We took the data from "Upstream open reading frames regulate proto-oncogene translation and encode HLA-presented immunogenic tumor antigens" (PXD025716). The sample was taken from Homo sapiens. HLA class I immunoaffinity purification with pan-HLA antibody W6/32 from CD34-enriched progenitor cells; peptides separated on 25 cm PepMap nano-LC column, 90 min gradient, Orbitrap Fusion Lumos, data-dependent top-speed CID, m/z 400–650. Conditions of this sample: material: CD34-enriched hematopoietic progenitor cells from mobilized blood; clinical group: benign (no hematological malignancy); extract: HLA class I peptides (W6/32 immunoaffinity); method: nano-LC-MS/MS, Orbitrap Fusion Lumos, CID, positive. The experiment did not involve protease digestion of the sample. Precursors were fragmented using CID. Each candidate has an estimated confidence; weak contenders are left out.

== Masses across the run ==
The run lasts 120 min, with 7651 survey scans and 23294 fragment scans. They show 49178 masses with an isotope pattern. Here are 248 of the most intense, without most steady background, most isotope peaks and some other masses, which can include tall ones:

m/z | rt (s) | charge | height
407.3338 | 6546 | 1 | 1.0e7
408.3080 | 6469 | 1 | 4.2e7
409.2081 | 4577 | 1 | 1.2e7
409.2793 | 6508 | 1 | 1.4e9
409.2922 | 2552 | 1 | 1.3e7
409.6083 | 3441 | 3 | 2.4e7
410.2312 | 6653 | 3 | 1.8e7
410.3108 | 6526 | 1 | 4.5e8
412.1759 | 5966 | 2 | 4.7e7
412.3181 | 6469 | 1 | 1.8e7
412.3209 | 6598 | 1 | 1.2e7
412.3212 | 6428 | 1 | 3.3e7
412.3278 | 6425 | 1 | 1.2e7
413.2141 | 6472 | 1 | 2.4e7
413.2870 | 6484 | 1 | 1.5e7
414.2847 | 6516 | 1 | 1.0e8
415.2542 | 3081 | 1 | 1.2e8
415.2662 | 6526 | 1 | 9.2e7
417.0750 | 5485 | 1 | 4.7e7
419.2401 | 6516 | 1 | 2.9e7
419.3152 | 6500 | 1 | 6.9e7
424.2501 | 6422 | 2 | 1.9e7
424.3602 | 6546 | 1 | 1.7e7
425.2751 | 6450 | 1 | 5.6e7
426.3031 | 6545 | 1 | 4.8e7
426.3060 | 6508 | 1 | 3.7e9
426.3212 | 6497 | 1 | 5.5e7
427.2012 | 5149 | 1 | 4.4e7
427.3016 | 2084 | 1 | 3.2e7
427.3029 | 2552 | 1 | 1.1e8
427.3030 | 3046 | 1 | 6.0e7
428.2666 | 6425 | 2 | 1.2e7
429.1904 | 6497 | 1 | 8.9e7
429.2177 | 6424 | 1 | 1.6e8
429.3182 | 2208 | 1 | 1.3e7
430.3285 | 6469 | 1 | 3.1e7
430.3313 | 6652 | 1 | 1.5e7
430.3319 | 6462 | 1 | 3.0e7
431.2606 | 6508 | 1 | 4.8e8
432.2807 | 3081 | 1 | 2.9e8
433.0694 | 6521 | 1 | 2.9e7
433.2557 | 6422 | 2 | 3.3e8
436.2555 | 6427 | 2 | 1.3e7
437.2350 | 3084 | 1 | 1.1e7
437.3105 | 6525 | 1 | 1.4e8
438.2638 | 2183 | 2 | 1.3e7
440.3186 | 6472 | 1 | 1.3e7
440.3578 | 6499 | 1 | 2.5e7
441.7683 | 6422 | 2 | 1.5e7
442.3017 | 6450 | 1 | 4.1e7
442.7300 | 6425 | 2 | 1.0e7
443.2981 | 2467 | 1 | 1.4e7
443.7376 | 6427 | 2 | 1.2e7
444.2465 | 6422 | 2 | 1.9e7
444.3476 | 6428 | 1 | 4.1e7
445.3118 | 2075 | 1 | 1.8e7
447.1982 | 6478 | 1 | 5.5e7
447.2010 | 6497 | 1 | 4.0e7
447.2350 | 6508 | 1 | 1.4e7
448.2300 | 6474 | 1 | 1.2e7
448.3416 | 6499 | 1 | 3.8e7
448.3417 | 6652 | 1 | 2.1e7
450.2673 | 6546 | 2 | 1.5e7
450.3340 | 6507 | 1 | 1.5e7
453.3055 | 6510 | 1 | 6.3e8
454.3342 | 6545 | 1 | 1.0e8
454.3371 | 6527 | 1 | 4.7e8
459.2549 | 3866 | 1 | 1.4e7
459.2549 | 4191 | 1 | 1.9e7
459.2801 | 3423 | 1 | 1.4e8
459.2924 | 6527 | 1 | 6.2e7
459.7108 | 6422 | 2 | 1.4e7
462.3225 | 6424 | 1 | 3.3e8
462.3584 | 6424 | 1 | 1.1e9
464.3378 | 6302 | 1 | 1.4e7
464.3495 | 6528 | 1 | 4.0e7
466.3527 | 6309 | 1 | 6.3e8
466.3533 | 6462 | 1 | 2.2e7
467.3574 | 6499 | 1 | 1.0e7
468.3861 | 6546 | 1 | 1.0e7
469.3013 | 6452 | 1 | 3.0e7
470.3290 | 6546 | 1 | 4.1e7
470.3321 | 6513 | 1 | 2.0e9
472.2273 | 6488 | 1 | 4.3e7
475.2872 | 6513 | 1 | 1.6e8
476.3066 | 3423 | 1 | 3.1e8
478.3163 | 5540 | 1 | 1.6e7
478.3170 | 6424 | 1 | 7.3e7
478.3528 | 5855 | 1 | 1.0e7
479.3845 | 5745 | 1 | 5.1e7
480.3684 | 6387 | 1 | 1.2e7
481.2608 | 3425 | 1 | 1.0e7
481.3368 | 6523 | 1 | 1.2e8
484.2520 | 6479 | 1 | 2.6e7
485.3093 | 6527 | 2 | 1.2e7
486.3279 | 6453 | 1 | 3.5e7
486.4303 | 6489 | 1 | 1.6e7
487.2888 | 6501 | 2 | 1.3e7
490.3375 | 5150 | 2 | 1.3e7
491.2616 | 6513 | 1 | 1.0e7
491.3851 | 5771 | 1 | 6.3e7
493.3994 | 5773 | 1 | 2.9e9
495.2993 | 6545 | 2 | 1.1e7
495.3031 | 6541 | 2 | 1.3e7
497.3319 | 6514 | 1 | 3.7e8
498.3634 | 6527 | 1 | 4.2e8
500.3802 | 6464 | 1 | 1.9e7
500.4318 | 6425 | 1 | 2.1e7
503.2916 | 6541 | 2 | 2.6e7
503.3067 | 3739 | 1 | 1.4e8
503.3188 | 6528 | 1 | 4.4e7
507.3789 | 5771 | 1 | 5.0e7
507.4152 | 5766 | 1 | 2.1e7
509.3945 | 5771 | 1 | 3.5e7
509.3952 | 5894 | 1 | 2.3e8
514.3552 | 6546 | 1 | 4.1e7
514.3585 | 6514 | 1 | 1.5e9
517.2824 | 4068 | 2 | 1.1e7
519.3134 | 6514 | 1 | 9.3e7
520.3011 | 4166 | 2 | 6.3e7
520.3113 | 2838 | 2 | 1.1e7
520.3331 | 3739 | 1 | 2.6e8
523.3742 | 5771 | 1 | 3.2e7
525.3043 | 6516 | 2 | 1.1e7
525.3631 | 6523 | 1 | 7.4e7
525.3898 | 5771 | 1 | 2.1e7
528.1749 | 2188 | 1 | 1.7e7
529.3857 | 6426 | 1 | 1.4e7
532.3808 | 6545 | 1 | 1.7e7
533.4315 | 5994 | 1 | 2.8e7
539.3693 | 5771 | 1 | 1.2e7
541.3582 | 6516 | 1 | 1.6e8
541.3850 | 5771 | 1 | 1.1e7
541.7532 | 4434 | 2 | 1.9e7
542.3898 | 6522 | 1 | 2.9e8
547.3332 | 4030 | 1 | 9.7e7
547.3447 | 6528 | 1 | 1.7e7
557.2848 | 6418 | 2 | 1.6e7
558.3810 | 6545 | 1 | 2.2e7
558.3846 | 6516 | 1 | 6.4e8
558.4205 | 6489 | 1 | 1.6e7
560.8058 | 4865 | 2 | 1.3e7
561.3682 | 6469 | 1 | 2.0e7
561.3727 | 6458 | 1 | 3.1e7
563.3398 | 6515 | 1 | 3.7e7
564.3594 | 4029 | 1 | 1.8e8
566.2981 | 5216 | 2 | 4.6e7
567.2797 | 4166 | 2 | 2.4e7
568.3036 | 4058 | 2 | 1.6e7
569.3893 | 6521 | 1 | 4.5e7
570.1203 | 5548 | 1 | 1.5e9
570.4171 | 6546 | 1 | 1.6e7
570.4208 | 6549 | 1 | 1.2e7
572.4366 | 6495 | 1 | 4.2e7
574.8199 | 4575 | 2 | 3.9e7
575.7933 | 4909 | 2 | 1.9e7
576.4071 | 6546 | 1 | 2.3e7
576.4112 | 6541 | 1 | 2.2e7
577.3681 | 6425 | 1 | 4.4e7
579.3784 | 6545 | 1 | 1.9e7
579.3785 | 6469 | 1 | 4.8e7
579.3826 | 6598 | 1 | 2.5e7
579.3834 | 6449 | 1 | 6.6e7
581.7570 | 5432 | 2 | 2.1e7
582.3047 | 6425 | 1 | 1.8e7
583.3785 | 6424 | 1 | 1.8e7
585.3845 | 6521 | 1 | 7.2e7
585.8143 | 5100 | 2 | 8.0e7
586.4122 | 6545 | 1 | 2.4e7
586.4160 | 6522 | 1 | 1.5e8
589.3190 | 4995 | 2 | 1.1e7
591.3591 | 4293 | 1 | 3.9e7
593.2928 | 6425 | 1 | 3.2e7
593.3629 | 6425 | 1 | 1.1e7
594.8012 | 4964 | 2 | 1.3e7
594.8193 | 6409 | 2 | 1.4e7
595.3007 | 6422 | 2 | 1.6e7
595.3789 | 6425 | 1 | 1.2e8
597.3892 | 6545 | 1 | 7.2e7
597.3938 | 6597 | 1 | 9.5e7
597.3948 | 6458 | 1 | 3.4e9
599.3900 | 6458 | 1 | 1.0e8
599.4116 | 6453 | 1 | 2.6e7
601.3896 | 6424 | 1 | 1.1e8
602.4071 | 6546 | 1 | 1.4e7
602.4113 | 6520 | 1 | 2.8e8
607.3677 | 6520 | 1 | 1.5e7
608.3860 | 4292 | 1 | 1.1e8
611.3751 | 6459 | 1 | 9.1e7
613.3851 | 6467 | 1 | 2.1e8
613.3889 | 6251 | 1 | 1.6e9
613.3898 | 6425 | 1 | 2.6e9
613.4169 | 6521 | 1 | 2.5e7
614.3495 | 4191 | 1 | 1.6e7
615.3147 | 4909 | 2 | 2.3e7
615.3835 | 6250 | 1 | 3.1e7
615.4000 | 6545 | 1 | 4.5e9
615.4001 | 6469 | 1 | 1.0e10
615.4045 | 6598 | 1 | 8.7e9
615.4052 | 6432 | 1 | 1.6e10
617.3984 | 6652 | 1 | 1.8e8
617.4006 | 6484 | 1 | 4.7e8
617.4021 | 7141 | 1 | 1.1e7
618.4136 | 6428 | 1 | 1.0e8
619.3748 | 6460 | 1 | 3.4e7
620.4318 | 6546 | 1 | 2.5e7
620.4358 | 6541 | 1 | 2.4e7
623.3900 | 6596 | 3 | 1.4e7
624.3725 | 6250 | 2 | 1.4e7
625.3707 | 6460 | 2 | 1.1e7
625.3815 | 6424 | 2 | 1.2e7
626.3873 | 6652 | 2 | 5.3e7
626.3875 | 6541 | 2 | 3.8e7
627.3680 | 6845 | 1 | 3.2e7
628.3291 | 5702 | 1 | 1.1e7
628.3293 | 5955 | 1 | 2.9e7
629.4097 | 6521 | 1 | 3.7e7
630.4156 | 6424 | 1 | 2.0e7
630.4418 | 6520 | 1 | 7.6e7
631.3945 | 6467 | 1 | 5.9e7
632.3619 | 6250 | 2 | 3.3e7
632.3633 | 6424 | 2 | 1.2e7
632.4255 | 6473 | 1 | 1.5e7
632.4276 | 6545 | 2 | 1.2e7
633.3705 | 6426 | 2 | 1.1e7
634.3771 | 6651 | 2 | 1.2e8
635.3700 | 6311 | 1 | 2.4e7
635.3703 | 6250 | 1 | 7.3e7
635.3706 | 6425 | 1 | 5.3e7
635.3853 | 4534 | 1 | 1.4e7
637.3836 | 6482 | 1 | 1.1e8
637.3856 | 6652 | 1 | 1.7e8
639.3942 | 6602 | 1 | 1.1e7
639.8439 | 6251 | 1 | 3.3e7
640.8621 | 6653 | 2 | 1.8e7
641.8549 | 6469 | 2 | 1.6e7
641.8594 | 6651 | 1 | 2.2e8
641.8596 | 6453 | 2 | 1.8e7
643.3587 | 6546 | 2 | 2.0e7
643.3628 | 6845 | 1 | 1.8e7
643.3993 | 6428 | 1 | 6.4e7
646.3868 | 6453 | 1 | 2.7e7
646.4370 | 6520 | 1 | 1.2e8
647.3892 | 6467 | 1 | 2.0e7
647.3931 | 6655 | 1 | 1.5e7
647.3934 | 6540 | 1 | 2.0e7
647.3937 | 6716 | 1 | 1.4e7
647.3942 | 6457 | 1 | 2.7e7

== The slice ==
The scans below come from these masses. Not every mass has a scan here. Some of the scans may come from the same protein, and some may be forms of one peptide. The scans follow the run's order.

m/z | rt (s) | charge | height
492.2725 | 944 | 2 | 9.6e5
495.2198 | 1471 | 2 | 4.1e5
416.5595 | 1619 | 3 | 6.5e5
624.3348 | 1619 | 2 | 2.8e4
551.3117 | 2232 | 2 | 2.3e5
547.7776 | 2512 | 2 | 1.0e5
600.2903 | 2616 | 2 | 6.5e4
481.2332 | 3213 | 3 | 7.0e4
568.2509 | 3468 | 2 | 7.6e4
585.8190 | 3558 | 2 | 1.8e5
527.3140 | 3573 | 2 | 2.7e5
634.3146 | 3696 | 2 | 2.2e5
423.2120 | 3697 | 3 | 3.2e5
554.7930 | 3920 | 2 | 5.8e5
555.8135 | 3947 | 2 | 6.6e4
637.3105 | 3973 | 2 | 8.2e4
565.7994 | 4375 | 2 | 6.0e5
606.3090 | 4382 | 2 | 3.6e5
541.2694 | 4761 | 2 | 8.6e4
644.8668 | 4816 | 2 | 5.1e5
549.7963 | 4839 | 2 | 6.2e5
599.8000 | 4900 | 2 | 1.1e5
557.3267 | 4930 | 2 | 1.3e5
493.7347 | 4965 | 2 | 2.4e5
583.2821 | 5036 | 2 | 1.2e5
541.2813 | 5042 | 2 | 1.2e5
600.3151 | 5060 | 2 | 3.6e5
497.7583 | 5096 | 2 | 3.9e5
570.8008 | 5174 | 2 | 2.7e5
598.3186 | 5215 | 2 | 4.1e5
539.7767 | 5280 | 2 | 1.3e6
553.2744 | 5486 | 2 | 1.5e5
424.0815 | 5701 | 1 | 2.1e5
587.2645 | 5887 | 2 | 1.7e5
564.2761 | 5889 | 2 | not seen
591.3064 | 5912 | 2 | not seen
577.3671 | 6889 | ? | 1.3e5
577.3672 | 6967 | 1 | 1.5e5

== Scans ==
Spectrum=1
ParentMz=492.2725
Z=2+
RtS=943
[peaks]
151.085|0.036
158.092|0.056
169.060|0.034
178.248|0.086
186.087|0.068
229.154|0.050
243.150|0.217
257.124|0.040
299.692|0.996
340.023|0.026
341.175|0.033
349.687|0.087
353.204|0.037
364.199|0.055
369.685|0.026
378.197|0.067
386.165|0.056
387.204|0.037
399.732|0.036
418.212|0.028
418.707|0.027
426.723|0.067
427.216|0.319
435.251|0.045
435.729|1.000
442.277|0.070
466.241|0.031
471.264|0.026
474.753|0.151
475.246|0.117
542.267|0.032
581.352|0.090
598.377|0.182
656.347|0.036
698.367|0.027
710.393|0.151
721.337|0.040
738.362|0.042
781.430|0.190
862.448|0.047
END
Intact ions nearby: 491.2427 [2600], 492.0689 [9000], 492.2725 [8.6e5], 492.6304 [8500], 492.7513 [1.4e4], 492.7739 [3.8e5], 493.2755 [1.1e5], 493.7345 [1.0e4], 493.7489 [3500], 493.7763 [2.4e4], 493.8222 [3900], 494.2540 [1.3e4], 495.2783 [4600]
Match: NAAERRGPL [0.99]
Protein: HLA class II histocompatibility antigen, DR alpha chain (HLA-DRA, P01903)
Peak identities:
158.092 a2
169.060 b2-NH3
186.087 b2
229.154 y2
257.124 b3
299.692 y5 2+
341.175 b6-NH3 2+
349.687 b6 2+
369.685 b7-NH3 2+
378.197 b7 2+
386.165 b4
399.732 y7 2+
418.212 b8-NH3 2+
426.723 b8 2+
435.251 y8 2+
442.277 y4
542.267 b5
581.352 y5-NH3
598.377 y5
698.367 b6
710.393 y6-NH3
738.362 b7-NH3
781.430 y7-NH3

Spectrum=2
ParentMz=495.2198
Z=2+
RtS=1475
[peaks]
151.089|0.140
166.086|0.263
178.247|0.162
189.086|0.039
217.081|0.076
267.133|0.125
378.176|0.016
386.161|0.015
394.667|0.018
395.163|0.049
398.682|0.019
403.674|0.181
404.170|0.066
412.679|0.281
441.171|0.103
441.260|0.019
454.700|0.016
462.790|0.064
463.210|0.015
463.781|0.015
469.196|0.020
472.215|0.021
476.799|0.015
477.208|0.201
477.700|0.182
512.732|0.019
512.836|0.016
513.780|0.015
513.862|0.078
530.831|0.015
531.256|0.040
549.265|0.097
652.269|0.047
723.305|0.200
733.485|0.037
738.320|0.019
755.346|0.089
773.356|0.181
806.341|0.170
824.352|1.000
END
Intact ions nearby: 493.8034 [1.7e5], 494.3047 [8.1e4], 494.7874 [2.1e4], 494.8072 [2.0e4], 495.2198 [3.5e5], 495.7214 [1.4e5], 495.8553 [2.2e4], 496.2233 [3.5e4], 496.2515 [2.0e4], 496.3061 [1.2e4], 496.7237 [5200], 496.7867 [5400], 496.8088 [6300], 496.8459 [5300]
Match: SESHPNATF [0.99]
Protein: Immunoglobulin heavy constant mu (IGHM, P01871) (or a close relative)
Peak identities:
166.086 y1
189.086 a2
217.081 b2
267.133 y2
378.176 y7-H2O 2+
403.674 b8-H2O 2+
404.170 b8-NH3 2+
412.679 b8 2+
441.171 b4
531.256 y5-H2O
549.265 y5
652.269 b6
723.305 b7
755.346 y7-H2O
773.356 y7
806.341 b8-H2O
824.352 b8

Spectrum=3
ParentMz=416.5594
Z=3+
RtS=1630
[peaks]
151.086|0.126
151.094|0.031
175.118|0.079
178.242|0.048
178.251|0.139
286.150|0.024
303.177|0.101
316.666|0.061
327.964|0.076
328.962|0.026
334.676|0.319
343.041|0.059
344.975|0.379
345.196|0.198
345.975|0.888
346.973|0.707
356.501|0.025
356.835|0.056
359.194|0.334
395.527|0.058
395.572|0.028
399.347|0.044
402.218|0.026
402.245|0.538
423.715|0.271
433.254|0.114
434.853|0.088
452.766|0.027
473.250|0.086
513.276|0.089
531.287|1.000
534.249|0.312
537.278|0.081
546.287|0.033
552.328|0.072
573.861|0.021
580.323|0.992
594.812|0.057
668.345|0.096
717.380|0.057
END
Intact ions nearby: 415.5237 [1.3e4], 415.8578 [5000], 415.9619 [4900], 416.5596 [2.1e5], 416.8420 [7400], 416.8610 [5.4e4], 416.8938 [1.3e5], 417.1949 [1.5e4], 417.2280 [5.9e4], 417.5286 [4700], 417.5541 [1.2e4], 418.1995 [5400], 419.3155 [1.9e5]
Match: RYLFHEVQR [0.99]
Protein: E3 ubiquitin-protein ligase AMFR (AMFR, Q9UKV5)
Peak identities:
175.118 y1
286.150 y2-NH3
303.177 y2
334.676 y5 2+
359.194 b5 2+
402.245 y3
423.715 b6 2+
433.254 b3
473.250 b7 2+
513.276 y4-H2O
531.287 y4
537.278 b8 2+
546.287 y8 2+
552.328 a4
580.323 b4
668.345 y5
717.380 b5

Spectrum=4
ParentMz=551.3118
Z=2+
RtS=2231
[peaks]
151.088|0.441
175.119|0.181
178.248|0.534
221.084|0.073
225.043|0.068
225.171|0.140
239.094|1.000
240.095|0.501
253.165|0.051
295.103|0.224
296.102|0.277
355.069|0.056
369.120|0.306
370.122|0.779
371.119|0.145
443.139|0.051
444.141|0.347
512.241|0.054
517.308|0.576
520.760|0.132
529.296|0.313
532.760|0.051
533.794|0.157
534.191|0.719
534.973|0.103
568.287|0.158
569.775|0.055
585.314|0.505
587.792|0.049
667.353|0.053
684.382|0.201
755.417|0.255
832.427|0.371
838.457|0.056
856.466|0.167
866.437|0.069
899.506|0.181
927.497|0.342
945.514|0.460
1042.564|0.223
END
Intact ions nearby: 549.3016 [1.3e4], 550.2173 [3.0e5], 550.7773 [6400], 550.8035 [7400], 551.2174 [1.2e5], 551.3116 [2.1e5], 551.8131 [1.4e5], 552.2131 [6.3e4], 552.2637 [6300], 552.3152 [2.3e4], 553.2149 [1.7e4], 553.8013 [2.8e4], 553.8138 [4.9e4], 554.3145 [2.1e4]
Match: RLWEVATAR [0.99]
Protein: Ribosome biogenesis protein BOP1 (BOP1, Q14137)
Peak identities:
175.119 y1
253.165 b2-NH3
517.308 y5
568.287 b4-NH3
585.314 b4
667.353 b5-NH3
684.382 b5
755.417 b6
832.427 y7
838.457 b7-H2O
856.466 b7
899.506 a8
927.497 b8
945.514 y8

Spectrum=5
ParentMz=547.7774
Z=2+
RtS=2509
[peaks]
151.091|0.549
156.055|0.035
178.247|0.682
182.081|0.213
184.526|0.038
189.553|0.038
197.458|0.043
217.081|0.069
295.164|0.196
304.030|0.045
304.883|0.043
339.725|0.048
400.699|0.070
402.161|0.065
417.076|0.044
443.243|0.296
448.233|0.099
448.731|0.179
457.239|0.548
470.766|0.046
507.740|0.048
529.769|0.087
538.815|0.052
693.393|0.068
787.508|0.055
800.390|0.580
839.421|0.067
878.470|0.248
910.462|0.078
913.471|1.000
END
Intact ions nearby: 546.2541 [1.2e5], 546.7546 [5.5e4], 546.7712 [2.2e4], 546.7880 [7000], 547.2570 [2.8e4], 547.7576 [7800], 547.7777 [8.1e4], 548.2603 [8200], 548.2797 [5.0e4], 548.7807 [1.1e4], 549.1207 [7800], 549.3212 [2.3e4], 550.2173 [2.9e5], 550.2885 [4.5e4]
Match: SENAERILY [0.99]
Protein: Inositol 1,4,5-trisphosphate-gated calcium channel ITPR1 (ITPR1, Q14643)
Peak identities:
182.081 y1
217.081 b2
295.164 y2
400.699 b7 2+
402.161 b4
448.233 b8-H2O 2+
448.731 b8-NH3 2+
457.239 b8 2+
693.393 y5
800.390 b7
878.470 y7
913.471 b8

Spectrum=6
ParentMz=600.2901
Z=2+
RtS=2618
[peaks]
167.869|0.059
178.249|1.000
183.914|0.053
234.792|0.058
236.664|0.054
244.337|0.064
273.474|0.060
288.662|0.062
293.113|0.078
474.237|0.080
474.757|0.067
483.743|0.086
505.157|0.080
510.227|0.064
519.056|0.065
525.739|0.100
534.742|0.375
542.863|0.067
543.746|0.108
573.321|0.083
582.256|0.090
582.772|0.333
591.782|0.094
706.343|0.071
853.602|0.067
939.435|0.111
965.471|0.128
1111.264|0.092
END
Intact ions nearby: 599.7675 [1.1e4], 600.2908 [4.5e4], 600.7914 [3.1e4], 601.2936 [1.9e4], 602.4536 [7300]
Match: unknown

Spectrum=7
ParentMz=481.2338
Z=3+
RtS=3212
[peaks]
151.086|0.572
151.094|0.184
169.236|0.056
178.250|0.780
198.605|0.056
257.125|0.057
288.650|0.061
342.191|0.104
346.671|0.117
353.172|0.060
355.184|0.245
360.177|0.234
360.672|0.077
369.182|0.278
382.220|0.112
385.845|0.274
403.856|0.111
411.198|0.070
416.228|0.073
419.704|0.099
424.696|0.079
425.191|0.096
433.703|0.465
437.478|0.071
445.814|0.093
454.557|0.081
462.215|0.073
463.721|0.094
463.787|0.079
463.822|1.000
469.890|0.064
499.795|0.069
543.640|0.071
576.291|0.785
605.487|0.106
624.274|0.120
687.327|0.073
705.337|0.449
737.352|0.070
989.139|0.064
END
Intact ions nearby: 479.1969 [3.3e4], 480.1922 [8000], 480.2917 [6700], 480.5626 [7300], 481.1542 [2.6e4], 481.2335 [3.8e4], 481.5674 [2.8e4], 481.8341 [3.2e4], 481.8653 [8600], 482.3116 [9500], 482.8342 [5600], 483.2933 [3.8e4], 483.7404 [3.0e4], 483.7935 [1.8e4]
Match: TEHQQLEGWKW [0.90]
Protein: Upstream-binding protein 1 (UBP1, Q9NZI7)
Peak identities:
288.650 y4 2+
353.172 y5 2+
360.177 b6-H2O 2+
360.672 b6-NH3 2+
369.182 b6 2+
424.696 b7-H2O 2+
425.191 b7-NH3 2+
433.703 b7 2+
462.215 b8 2+
576.291 y4
624.274 b5
687.327 y5-H2O
705.337 y5
737.352 b6

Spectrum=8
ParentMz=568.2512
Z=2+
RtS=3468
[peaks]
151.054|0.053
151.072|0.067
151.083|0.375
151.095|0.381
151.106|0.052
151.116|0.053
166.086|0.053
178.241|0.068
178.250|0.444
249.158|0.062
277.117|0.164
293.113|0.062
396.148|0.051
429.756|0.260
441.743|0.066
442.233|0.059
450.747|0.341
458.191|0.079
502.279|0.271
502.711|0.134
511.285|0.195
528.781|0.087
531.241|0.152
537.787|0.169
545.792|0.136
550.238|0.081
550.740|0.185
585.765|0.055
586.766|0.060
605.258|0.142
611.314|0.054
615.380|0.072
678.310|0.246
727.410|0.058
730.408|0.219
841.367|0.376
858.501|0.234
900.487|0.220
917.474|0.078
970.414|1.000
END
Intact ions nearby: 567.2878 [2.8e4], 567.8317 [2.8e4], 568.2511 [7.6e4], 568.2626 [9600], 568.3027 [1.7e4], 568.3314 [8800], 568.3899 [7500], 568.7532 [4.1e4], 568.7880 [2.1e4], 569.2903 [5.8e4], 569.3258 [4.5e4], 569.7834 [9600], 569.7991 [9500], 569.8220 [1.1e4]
Match: KEDGTFYEF [0.99]
Protein: Asparagine--tRNA ligase, cytoplasmic (NARS1, O43776)
Peak identities:
166.086 y1
277.117 y2-H2O
458.191 y3
531.241 b5
605.258 y4
678.310 b6
841.367 b7
970.414 b8

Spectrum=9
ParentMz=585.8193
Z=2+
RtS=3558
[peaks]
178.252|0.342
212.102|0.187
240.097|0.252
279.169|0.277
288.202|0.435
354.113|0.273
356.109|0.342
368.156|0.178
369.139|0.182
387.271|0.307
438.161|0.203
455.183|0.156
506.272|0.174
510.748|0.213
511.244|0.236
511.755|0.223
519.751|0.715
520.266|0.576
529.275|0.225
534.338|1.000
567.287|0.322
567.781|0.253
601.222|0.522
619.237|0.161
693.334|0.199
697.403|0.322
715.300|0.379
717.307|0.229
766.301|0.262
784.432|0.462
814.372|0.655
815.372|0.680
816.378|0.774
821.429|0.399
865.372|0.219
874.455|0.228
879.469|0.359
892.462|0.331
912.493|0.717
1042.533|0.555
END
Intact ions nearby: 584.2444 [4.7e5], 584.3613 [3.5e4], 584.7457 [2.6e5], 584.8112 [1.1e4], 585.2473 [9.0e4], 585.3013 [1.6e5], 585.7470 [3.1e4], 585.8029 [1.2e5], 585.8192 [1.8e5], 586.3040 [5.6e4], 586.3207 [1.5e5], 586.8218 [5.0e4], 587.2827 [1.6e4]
Match: KYTNWKAFL [0.99]
Protein: MBT domain-containing protein 1 (MBTD1, Q05BQ5)
Peak identities:
279.169 y2
511.755 b8-NH3 2+
520.266 b8 2+
693.334 b5
821.429 b6
874.455 b7-H2O
879.469 y7
892.462 b7
1042.533 y8
Probable second peptide in the scan: QEQSYFVRL [z=2] - y2 288.202, y3 387.271, y4 534.338, y5 697.403, y6 784.432, y7 912.493

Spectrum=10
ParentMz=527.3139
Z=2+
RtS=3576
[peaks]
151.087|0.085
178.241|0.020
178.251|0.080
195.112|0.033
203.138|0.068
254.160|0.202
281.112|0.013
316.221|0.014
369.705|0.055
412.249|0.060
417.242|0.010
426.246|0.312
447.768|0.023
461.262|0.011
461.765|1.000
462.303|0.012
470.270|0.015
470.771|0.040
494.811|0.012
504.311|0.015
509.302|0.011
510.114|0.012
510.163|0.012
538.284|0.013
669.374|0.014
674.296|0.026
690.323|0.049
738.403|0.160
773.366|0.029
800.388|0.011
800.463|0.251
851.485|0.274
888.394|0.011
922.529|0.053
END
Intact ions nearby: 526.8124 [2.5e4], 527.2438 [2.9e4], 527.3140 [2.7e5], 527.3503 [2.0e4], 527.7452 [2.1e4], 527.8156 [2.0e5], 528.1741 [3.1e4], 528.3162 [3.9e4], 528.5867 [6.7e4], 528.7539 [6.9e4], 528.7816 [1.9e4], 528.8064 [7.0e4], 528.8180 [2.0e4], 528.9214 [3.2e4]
Match: RPHFSIIAI [0.99]
Protein: Probable helicase with zinc finger domain (HELZ, P42694)
Peak identities:
203.138 y2
254.160 b2
316.221 y3
369.705 b6 2+
417.242 b7-H2O 2+
426.246 b7 2+
461.765 b8 2+
538.284 b4
738.403 b6
800.463 y7
851.485 b7
922.529 b8

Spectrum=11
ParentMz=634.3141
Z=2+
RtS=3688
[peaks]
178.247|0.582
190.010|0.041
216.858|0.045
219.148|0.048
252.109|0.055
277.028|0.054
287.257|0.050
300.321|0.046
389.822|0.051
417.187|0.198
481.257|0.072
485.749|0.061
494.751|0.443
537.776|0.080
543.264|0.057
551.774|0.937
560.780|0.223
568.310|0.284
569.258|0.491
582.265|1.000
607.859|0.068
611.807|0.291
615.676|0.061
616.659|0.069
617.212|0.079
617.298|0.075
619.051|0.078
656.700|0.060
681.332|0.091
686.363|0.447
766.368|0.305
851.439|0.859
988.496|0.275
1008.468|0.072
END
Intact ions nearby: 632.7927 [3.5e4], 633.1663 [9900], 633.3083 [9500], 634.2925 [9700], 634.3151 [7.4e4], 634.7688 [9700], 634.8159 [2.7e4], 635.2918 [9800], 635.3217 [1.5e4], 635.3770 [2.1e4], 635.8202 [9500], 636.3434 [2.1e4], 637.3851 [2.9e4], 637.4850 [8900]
Match: RYFDVGLHNF [0.99]
Protein: Protein-cysteine N-palmitoyltransferase HHAT (HHAT, Q5VTY9)
Peak identities:
252.109 HN internal
417.187 y3
485.749 b8-H2O 2+
494.751 b8 2+
543.264 b9-NH3 2+
551.774 b9 2+
582.265 b4
681.332 b5
686.363 y6
851.439 b7
988.496 b8

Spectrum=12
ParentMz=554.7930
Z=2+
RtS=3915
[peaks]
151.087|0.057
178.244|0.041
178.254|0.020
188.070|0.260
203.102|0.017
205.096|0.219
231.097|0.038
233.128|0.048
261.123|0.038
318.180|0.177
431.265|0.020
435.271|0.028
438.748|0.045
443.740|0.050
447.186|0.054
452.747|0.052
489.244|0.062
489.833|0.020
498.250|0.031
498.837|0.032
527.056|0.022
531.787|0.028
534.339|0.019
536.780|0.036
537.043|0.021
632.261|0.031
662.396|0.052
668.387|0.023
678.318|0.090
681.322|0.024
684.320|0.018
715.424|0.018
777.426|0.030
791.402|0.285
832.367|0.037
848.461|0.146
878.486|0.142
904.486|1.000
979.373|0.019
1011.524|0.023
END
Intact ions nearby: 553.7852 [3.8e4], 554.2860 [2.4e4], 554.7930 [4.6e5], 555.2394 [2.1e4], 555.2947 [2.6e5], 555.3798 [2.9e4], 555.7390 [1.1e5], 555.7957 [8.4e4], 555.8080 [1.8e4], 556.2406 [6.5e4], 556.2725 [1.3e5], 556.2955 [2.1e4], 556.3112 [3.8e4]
Match: TEYRGALLW [0.99]
Protein: Islet cell autoantigen 1-like protein (ICA1L, Q8NDH6) (or a close relative)
Peak identities:
203.102 a2
205.096 y1
231.097 b2
318.180 y2
431.265 y3
443.740 b8-H2O 2+
452.747 b8 2+
678.318 b6
715.424 y6
791.402 b7
878.486 y7
904.486 b8

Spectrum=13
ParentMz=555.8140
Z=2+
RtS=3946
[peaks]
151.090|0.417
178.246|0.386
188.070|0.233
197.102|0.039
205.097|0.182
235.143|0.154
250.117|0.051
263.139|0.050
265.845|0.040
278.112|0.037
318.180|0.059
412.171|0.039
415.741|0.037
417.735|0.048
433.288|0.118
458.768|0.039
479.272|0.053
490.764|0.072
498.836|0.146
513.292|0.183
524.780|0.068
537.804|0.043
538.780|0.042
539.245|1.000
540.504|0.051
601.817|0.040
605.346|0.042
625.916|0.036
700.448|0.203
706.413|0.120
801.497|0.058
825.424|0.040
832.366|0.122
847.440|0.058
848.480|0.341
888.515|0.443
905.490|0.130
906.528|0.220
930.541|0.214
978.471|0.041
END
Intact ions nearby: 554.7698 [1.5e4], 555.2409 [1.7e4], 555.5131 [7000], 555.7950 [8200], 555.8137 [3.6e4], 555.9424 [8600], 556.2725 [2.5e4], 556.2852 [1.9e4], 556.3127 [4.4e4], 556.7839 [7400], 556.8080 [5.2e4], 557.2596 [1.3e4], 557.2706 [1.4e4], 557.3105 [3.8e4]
Match: VYTKTISLW [0.99]
Protein: Phosphatidylinositol-3-phosphate phosphatase MTMR1 (MTMR1, Q13613)
Peak identities:
205.097 y1
235.143 a2
263.139 b2
318.180 y2
415.741 y7-H2O 2+
706.413 b6
848.480 y7
888.515 b8-H2O
906.528 b8

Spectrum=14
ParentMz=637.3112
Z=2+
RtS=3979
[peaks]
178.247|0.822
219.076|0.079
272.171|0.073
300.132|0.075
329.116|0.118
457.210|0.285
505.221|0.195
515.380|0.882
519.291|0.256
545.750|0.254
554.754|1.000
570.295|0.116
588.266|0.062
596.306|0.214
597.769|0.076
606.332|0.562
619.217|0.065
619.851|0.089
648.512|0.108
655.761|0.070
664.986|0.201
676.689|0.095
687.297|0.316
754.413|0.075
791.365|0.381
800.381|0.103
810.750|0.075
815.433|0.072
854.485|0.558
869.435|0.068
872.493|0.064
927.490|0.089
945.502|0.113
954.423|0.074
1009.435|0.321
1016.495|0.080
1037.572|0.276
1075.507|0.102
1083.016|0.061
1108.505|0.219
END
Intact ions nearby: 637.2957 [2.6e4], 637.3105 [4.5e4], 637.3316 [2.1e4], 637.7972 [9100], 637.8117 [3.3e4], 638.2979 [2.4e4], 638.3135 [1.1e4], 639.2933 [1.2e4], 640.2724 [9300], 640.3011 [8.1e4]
Match: QEFDLALKM[Oxidation]Y [0.99]
Protein: TPR and ankyrin repeat-containing protein 1 (TRANK1, O15050)
Peak identities:
329.116 y2
457.210 y3
570.295 y4
687.297 b6-NH3
754.413 y6
800.381 b7-NH3
869.435 y7
927.490 b8-H2O
945.502 b8
1016.495 y8
1075.507 b9-NH3

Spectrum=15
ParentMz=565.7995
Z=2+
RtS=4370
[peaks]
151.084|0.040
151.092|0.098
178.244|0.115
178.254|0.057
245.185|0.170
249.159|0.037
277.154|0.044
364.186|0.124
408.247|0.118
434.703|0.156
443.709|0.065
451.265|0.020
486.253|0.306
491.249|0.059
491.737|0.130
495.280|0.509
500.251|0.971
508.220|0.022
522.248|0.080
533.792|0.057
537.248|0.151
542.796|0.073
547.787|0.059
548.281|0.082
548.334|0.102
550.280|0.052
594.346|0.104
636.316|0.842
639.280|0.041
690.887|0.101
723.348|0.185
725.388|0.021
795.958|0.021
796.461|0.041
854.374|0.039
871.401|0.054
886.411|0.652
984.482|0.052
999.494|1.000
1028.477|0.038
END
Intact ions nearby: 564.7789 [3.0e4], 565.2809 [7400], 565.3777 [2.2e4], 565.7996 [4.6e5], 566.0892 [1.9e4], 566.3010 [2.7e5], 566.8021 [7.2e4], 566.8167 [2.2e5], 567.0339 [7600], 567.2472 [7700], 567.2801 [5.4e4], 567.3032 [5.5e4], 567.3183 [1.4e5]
Match: KYNMVSYLL [0.99]
Protein: Glycerol-3-phosphate acyltransferase 3 (GPAT3, Q53EU6)
Peak identities:
245.185 y2
249.159 YL-CO internal
277.154 YL internal
364.186 SYL internal
408.247 y3
434.703 b7-H2O 2+
443.709 b7 2+
491.249 b8-H2O 2+
491.737 b8-NH3 2+
495.280 y4
500.251 b8 2+
508.220 YNMV internal
537.248 b4
594.346 y5
636.316 b5
723.348 b6
725.388 y6
886.411 b7
984.482 y8-H2O
999.494 b8

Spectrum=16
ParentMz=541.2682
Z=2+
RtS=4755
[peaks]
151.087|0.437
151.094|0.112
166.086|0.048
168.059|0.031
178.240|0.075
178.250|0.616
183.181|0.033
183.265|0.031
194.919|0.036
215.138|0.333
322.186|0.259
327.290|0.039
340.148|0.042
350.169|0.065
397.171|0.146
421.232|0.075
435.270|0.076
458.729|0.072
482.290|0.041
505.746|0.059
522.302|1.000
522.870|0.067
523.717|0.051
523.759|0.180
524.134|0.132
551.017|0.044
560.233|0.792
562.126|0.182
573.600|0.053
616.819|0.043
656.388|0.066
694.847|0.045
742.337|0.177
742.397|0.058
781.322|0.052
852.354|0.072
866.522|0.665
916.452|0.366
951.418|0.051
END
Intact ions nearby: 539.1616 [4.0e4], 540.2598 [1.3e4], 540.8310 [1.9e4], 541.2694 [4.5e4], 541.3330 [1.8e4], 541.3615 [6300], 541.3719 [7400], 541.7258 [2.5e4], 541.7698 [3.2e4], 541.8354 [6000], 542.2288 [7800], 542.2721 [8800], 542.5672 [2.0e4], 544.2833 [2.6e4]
Match: [Gln->pyro-Glu]-QEVGYSIRF [0.99]
Protein: ATP-dependent RNA helicase DHX15 (DHX15, O43143)
Peak identities:
166.086 y1
322.186 y2
340.148 b3
397.171 b4
421.232 y7 2+
435.270 y3
458.729 b8 2+
522.302 y4
560.233 b5
742.337 b7-H2O
916.452 b8

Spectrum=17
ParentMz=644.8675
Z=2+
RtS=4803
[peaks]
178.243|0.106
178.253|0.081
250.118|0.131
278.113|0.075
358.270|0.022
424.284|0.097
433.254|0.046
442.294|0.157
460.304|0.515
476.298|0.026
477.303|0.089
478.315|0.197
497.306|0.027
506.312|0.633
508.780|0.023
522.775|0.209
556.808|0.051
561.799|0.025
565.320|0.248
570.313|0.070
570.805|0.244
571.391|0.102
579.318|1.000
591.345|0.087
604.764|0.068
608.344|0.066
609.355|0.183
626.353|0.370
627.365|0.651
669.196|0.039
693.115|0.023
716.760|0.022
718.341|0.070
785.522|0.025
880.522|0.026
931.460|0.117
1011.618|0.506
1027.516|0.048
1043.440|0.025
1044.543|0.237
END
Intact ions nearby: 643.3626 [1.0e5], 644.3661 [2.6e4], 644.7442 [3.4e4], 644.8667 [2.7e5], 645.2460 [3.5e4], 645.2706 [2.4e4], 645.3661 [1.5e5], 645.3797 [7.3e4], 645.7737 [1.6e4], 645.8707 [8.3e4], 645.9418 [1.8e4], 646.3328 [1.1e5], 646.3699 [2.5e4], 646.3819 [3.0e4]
Match: NYPETLGRLLI [0.99]
Protein: SEC14-like protein 1 (SEC14L1, Q92503) (or a close relative)
Peak identities:
250.118 a2
278.113 b2
358.270 y3
497.306 y9-H2O 2+
506.312 y9 2+
522.775 b9 2+
570.313 b10-H2O 2+
570.805 b10-NH3 2+
571.391 y5
579.318 b10 2+
718.341 b6
785.522 y7
931.460 b8
1011.618 y9
1027.516 b9-NH3
1044.543 b9

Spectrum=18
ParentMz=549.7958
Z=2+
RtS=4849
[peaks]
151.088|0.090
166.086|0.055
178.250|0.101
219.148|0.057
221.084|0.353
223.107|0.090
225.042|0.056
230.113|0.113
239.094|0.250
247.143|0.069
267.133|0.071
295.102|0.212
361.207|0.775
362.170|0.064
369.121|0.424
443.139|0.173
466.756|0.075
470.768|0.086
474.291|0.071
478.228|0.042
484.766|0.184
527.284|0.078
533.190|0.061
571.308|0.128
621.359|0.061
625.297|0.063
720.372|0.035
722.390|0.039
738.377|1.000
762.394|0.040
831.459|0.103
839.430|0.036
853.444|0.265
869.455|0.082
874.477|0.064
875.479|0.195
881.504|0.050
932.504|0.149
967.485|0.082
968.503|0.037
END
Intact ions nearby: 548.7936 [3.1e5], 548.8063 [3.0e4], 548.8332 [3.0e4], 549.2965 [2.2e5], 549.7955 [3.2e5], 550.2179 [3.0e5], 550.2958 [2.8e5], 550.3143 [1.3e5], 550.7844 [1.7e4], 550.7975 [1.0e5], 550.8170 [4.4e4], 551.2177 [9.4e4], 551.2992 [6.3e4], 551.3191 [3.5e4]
Match: VYSQFITQL [0.99]
Protein: DNA repair protein RAD50 (RAD50, Q92878)
Peak identities:
361.207 y3
474.291 y4
478.228 b4
621.359 y5
625.297 b5
720.372 b6-H2O
738.377 b6
839.430 b7
967.485 b8

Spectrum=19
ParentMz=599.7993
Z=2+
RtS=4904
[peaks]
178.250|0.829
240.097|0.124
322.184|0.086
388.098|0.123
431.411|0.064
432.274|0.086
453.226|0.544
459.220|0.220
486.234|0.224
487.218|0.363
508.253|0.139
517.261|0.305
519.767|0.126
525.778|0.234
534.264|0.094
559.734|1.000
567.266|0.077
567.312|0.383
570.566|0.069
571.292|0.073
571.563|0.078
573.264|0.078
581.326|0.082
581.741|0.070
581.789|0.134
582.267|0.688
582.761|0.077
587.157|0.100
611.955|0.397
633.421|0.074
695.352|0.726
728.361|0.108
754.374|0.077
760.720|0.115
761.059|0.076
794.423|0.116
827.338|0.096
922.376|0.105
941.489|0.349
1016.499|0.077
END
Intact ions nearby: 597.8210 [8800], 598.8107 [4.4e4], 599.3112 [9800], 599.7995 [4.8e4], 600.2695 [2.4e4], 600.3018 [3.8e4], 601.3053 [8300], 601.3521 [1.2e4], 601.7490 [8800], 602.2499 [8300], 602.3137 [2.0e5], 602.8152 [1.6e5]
Match: QEFVLEMRF [0.99]
Protein: Rab3 GTPase-activating protein catalytic subunit (RAB3GAP1, Q15042)
Peak identities:
240.097 b2-H2O
322.184 y2
453.226 y3
486.234 b4-H2O
487.218 b4-NH3
508.253 b8-H2O 2+
517.261 b8 2+
582.267 y4
695.352 y5
728.361 b6-H2O
794.423 y6
941.489 y7
1016.499 b8-NH3

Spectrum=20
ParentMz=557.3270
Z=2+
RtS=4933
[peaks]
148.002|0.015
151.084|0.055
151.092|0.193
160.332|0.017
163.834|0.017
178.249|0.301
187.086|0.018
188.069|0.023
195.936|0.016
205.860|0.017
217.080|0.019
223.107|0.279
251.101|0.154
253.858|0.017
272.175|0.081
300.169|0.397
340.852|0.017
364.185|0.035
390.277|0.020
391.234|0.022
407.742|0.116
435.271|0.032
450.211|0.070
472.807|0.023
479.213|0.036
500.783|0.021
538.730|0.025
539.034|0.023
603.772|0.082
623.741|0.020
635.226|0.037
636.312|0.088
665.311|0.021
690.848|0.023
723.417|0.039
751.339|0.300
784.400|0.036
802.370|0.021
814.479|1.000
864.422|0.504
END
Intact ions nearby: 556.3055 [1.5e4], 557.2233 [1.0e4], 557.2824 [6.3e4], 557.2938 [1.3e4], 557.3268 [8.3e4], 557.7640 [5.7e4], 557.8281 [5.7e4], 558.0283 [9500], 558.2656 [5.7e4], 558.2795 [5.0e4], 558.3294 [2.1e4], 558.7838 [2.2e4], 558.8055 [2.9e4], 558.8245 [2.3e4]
Match: IWPGGVLPKF [0.25]
Protein: Sorting nexin-19 (SNX19, Q92543), if the peptide is right
Peak identities:
272.175 a2
300.169 b2
391.234 y3
407.742 y8 2+
500.783 y9 2+
723.417 b7
814.479 y8
Probable second peptide in the scan: SYLDSVHFF [z=2] - b2 251.101, b3 364.185, y3 450.211, b4 479.213, y5 636.312, b6 665.311, y6 751.339, b7 802.370, y7 864.422

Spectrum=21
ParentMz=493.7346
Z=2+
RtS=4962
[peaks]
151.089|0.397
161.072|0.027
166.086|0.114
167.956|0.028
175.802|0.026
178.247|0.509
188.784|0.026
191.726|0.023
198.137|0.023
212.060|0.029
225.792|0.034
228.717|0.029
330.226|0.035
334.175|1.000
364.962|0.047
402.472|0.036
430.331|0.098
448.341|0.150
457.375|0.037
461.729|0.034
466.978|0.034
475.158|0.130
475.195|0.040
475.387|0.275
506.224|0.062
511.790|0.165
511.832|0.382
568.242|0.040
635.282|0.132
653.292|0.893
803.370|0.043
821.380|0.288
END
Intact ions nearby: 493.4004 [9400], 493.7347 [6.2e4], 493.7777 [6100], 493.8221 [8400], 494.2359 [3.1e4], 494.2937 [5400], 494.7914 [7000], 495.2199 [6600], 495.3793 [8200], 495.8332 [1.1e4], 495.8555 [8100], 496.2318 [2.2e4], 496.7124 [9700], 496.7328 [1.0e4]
Match: TYGPSFPAF [0.90]
Protein: Ral GTPase-activating protein subunit beta (RALGAPB, Q86X10)
Peak identities:
166.086 y1
334.175 y3
506.224 b5
635.282 b6-H2O
653.292 b6
803.370 b8-H2O
821.380 b8

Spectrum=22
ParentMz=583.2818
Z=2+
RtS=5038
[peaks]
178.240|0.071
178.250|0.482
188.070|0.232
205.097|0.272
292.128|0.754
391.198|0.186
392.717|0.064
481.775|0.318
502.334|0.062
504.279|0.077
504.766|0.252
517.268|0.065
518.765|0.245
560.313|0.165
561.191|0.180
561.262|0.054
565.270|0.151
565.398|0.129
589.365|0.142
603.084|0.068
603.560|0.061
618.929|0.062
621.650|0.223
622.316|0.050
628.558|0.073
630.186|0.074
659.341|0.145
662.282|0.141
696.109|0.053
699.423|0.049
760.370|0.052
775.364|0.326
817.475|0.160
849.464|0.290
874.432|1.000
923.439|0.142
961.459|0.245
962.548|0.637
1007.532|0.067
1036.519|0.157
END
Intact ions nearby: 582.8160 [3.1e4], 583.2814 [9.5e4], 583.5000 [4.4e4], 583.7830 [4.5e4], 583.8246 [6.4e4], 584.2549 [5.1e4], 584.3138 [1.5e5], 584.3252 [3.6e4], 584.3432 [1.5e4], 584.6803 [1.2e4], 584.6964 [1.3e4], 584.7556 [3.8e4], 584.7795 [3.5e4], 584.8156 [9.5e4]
Match: NEATM[Oxidation]VLVSW [0.90]
Protein: Neutral amino acid transporter B(0) (SLC1A5, Q15758) (or a close relative)
Peak identities:
205.097 y1
292.128 y2
391.198 y3
504.279 y4
662.282 b6
775.364 b7
874.432 b8
961.459 b9

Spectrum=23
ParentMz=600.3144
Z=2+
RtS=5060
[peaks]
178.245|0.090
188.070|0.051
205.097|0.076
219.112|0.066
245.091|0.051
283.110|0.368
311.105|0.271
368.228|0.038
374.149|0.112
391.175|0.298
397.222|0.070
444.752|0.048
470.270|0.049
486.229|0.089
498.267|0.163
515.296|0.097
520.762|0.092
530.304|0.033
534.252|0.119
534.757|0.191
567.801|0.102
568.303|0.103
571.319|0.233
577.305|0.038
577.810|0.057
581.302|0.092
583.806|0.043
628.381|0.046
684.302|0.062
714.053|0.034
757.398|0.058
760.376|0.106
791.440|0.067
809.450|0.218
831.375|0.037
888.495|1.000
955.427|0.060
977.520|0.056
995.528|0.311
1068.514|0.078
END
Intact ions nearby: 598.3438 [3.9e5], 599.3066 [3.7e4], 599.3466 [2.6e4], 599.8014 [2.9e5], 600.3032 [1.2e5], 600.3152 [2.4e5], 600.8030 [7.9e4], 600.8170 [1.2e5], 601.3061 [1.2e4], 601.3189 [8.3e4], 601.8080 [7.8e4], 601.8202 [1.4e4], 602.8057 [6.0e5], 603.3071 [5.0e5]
Match: EERAIPIWW [0.90]
Protein: Integrin alpha-IIb (ITGA2B, P08514)
Peak identities:
205.097 y1
391.175 y2
397.222 PIW internal
470.270 ERAI internal
486.229 b4
498.267 b8 2+
581.302 b5-H2O
791.440 b7-H2O
809.450 b7
977.520 b8-H2O
995.528 b8
Probable second peptide in the scan: M[Oxidation]YPYIFHVL [z=2] - b2 311.105, y3 368.228, y4 515.296, y5 628.381, b5 684.302, b6 831.375, y7 888.495

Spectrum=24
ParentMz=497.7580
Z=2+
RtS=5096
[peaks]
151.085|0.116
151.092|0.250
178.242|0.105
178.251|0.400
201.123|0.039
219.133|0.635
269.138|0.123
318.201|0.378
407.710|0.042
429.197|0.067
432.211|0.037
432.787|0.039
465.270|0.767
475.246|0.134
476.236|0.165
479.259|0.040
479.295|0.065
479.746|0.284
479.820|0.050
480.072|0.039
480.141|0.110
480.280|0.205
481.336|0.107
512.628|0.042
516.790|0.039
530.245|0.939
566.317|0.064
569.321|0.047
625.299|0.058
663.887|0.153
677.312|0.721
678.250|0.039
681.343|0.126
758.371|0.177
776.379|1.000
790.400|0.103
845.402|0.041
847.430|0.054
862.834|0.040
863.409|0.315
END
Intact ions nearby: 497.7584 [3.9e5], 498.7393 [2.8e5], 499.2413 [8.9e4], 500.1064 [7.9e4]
Match: AEIDTFVSL [0.99]
Protein: Inositol 1,4,5-trisphosphate-gated calcium channel ITPR1 (ITPR1, Q14643)
Peak identities:
201.123 y2-H2O
219.133 y2
318.201 y3
429.197 b4
465.270 y4
530.245 b5
566.317 y5
677.312 b6
681.343 y6
758.371 b7-H2O
776.379 b7
845.402 b8-H2O
863.409 b8

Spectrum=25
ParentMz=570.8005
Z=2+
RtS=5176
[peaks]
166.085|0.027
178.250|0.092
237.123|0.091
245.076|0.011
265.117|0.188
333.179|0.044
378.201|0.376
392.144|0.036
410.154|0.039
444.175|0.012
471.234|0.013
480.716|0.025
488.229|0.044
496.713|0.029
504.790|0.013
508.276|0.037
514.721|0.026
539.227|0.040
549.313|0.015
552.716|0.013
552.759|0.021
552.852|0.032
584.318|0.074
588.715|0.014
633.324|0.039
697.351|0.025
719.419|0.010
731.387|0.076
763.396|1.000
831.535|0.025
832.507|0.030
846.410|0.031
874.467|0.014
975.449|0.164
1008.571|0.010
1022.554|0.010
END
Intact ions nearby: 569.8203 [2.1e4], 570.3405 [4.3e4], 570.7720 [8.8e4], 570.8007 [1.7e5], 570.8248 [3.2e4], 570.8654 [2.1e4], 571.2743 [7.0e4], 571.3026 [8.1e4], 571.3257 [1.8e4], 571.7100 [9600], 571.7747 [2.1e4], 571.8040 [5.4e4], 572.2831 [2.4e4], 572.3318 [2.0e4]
Match: TYIPGTQITF [0.99]
Protein: Nuclear receptor corepressor 1 (NCOR1, O75376)
Peak identities:
166.085 y1
237.123 a2
265.117 b2
378.201 b3
508.276 y4
633.324 b6
763.396 y7
874.467 b8
Probable second peptide in the scan: HYGLLFDEF [z=2] - y3 410.154, b4 471.234, b5 584.318, b6 731.387, b7 846.410, b8 975.449

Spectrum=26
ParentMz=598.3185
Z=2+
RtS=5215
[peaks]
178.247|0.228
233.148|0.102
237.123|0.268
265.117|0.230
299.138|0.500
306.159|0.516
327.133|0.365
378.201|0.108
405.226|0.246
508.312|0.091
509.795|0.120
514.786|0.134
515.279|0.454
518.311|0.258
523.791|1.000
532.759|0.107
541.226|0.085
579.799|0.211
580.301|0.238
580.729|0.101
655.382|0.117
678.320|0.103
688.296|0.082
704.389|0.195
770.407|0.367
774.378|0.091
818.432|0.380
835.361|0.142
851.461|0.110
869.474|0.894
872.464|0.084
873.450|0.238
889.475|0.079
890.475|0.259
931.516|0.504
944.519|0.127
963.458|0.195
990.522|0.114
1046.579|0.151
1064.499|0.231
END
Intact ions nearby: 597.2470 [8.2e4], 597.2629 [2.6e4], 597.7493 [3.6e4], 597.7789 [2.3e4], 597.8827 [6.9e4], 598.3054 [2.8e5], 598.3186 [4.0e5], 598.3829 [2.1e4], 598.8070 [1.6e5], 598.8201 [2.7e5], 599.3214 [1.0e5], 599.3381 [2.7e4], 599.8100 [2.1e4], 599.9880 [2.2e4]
Match: TYLNWLVRM [0.99]
Protein: Multidrug resistance-associated protein 1 (ABCC1, P33527)
Peak identities:
237.123 a2
265.117 b2
306.159 y2
378.201 b3
405.226 y3
514.786 b8-H2O 2+
515.279 b8-NH3 2+
518.311 y4
523.791 b8 2+
678.320 b5
704.389 y5
774.378 b6-NH3
818.432 y6
872.464 b7-H2O
873.450 b7-NH3
890.475 b7
931.516 y7
1046.579 b8
Probable second peptide in the scan: YYVDFFKTL [z=2] - y2 233.148, b2 327.133, y4 508.312, b4 541.226, y5 655.382, b5 688.296, y6 770.407, b6 835.361, y7 869.474, b7 963.458, b8 1064.499

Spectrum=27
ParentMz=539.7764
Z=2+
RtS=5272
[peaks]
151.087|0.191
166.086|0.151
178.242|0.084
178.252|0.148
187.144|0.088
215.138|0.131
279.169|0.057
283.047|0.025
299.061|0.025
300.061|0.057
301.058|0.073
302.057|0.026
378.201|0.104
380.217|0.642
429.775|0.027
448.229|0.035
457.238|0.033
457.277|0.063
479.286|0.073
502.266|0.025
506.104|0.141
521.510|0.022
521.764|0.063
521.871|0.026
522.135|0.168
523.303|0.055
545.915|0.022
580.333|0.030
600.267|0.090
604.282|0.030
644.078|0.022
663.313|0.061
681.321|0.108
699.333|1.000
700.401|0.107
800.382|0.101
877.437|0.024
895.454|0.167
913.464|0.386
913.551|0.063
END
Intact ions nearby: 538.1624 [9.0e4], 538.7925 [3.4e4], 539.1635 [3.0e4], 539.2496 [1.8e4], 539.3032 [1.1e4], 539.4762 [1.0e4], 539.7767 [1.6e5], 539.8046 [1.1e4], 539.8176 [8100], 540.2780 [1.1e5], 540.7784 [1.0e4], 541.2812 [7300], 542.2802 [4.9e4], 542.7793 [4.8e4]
Match: FYSTTVTLF [0.99]
Protein: Immunoglobulin heavy constant mu (IGHM, P01871)
Peak identities:
166.086 y1
187.144 TL-CO internal
215.138 TL internal
279.169 y2
380.217 y3
479.286 y4
580.333 y5
600.267 b5
681.321 b6-H2O
699.333 b6
800.382 b7
895.454 b8-H2O
913.464 b8

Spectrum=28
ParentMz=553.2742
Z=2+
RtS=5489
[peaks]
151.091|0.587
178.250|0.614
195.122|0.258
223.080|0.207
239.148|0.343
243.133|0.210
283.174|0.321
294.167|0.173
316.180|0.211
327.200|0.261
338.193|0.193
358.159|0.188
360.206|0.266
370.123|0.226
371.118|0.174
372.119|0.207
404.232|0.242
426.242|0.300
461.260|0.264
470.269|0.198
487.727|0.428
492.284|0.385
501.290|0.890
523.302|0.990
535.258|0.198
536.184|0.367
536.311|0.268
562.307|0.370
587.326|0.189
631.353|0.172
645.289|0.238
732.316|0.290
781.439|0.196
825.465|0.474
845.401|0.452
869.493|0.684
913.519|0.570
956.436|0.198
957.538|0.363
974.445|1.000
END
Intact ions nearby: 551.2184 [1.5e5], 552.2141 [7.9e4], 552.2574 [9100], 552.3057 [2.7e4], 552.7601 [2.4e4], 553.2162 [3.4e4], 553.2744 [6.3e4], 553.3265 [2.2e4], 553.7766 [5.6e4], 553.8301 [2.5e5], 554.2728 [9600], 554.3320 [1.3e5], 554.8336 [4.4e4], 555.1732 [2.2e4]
Match: EEVWTSLEL [0.99]
Protein: Multidrug resistance-associated protein 1 (ABCC1, P33527)
Peak identities:
243.133 y2-H2O
358.159 b3
461.260 y4
562.307 y5
645.289 b5
732.316 b6
845.401 b7
956.436 b8-H2O
974.445 b8

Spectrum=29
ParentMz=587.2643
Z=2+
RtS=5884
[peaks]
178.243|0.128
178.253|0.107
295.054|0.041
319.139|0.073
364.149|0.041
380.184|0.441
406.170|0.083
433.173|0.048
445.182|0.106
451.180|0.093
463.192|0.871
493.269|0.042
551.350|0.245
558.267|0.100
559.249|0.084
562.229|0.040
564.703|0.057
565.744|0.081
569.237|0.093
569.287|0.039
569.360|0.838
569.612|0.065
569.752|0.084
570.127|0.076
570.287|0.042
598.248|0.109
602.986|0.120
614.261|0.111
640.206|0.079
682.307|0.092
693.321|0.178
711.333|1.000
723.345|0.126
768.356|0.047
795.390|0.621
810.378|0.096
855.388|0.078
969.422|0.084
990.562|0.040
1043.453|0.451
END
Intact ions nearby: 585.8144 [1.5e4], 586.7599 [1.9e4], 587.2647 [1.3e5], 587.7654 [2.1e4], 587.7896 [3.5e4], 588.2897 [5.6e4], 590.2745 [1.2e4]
Match: SEFSFLGSNW [0.99]
Protein: Phosphatidylinositol-3,5-bisphosphate 3-phosphatase MTMR4 (MTMR4, Q9NYA4)
Peak identities:
319.139 y2
364.149 b3
406.170 y3
433.173 b4-H2O
445.182 y4-H2O
451.180 b4
463.192 y4
558.267 y5-H2O
559.249 y5-NH3
598.248 b5
693.321 b6-H2O
711.333 b6
723.345 y6
768.356 b7
810.378 y7
855.388 b8
969.422 b9

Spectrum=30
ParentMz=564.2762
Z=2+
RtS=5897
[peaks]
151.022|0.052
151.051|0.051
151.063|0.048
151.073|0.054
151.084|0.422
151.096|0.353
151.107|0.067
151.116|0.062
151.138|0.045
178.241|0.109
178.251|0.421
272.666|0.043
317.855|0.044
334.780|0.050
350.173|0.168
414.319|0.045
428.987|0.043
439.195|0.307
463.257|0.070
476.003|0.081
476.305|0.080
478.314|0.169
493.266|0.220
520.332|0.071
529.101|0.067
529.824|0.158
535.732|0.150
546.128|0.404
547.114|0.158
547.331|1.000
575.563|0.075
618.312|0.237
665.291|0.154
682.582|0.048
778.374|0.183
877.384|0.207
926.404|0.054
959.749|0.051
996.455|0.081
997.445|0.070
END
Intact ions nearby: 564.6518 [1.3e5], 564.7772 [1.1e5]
Match: VYTDWIM[Oxidation]AL [0.90]
Protein: Ral GTPase-activating protein subunit beta (RALGAPB, Q86X10)
Peak identities:
350.173 y3
463.257 y4
665.291 b5
778.374 b6
996.455 b8

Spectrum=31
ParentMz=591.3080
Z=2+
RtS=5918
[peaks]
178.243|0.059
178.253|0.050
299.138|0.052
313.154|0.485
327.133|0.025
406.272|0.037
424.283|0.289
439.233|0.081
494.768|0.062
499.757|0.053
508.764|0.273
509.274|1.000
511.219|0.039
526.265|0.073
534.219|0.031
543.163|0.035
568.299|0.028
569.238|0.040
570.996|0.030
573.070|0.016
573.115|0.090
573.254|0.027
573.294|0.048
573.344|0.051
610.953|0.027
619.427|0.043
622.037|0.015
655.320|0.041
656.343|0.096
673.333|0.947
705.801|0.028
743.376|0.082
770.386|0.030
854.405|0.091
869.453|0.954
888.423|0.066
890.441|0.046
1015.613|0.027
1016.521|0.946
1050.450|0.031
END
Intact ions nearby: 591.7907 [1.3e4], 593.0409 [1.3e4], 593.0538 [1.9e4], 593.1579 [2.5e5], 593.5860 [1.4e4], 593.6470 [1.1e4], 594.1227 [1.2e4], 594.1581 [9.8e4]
Match: KYFSFPVFF [0.99]
Protein: Dual serine/threonine and tyrosine protein kinase (DSTYK, Q6XUX3)
Peak identities:
313.154 y2
439.233 b3
499.757 b8-H2O 2+
508.764 b8 2+
509.274 y4
526.265 b4
655.320 b5-H2O
656.343 y5
673.333 b5
743.376 y6
770.386 b6
869.453 b7
890.441 y7
1016.521 b8

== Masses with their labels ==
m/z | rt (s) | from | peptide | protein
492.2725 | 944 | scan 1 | NAAERRGPL | HLA-DRA
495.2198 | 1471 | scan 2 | SESHPNATF | IGHM (or a close relative)
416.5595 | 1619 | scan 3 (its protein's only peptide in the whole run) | RYLFHEVQR | AMFR (rests on one peptide)
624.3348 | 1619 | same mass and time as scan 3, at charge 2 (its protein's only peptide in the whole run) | RYLFHEVQR | AMFR (rests on one peptide)
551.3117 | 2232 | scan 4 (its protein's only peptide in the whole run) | RLWEVATAR | BOP1 (rests on one peptide)
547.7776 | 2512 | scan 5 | SENAERILY | ITPR1
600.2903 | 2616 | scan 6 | no label | -
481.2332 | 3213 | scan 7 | TEHQQLEGWKW | UBP1
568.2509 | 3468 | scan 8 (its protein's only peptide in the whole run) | KEDGTFYEF | NARS1 (rests on one peptide)
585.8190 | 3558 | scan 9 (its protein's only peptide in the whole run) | KYTNWKAFL | MBTD1 (rests on one peptide)
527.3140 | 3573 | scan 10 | RPHFSIIAI | HELZ
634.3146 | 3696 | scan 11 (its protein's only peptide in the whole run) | RYFDVGLHNF | HHAT (rests on one peptide)
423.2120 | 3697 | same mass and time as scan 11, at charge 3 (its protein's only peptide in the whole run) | RYFDVGLHNF | HHAT (rests on one peptide)
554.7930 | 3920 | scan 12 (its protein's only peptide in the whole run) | TEYRGALLW | ICA1L (or a close relative) (rests on one peptide)
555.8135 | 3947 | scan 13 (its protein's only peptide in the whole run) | VYTKTISLW | MTMR1 (rests on one peptide)
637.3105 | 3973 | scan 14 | QEFDLALKM[Oxidation]Y | TRANK1
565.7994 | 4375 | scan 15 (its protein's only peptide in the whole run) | KYNMVSYLL | GPAT3 (rests on one peptide)
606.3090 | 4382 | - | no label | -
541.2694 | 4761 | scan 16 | [Gln->pyro-Glu]-QEVGYSIRF | DHX15
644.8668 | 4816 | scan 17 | NYPETLGRLLI | SEC14L1 (or a close relative)
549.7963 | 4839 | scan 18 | VYSQFITQL | RAD50
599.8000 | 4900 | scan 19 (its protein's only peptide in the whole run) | QEFVLEMRF | RAB3GAP1 (rests on one peptide)
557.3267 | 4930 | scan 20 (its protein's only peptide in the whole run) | IWPGGVLPKF (only a guess) | SNX19, if the peptide is right (rests on one peptide)
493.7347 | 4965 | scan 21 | TYGPSFPAF | RALGAPB
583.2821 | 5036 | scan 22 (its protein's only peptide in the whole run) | NEATM[Oxidation]VLVSW | SLC1A5 (or a close relative) (rests on one peptide)
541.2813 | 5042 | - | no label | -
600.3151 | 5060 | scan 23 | EERAIPIWW | ITGA2B
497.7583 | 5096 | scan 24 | AEIDTFVSL | ITPR1
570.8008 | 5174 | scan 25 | TYIPGTQITF | NCOR1
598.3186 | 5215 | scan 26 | TYLNWLVRM | ABCC1
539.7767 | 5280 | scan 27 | FYSTTVTLF | IGHM
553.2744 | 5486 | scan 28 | EEVWTSLEL | ABCC1
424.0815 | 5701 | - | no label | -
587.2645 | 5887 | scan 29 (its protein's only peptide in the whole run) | SEFSFLGSNW | MTMR4 (rests on one peptide)
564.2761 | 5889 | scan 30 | VYTDWIM[Oxidation]AL | RALGAPB
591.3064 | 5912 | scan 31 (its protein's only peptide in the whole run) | KYFSFPVFF | DSTYK (rests on one peptide)
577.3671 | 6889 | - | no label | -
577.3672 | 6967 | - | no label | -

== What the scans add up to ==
- Scans 2 and 27: 2 peptides of Immunoglobulin heavy constant mu (IGHM, P01871). These scans cover residues 274-282 and 463-471 of its 474 residues. 1 of the peptides could also come from a close relative.
- Scans 5 and 24: 2 peptides of Inositol 1,4,5-trisphosphate-gated calcium channel ITPR1 (ITPR1, Q14643). These scans cover residues 613-621 and 2114-2122 of its 2758 residues.
- Scans 21 and 30: 2 peptides of Ral GTPase-activating protein subunit beta (RALGAPB, Q86X10). These scans cover residues 89-97 and 252-260 of its 1494 residues.
- Scans 26 and 28: 2 peptides of Multidrug resistance-associated protein 1 (ABCC1, P33527). These scans cover residues 1242-1250 and 1397-1405 of its 1531 residues.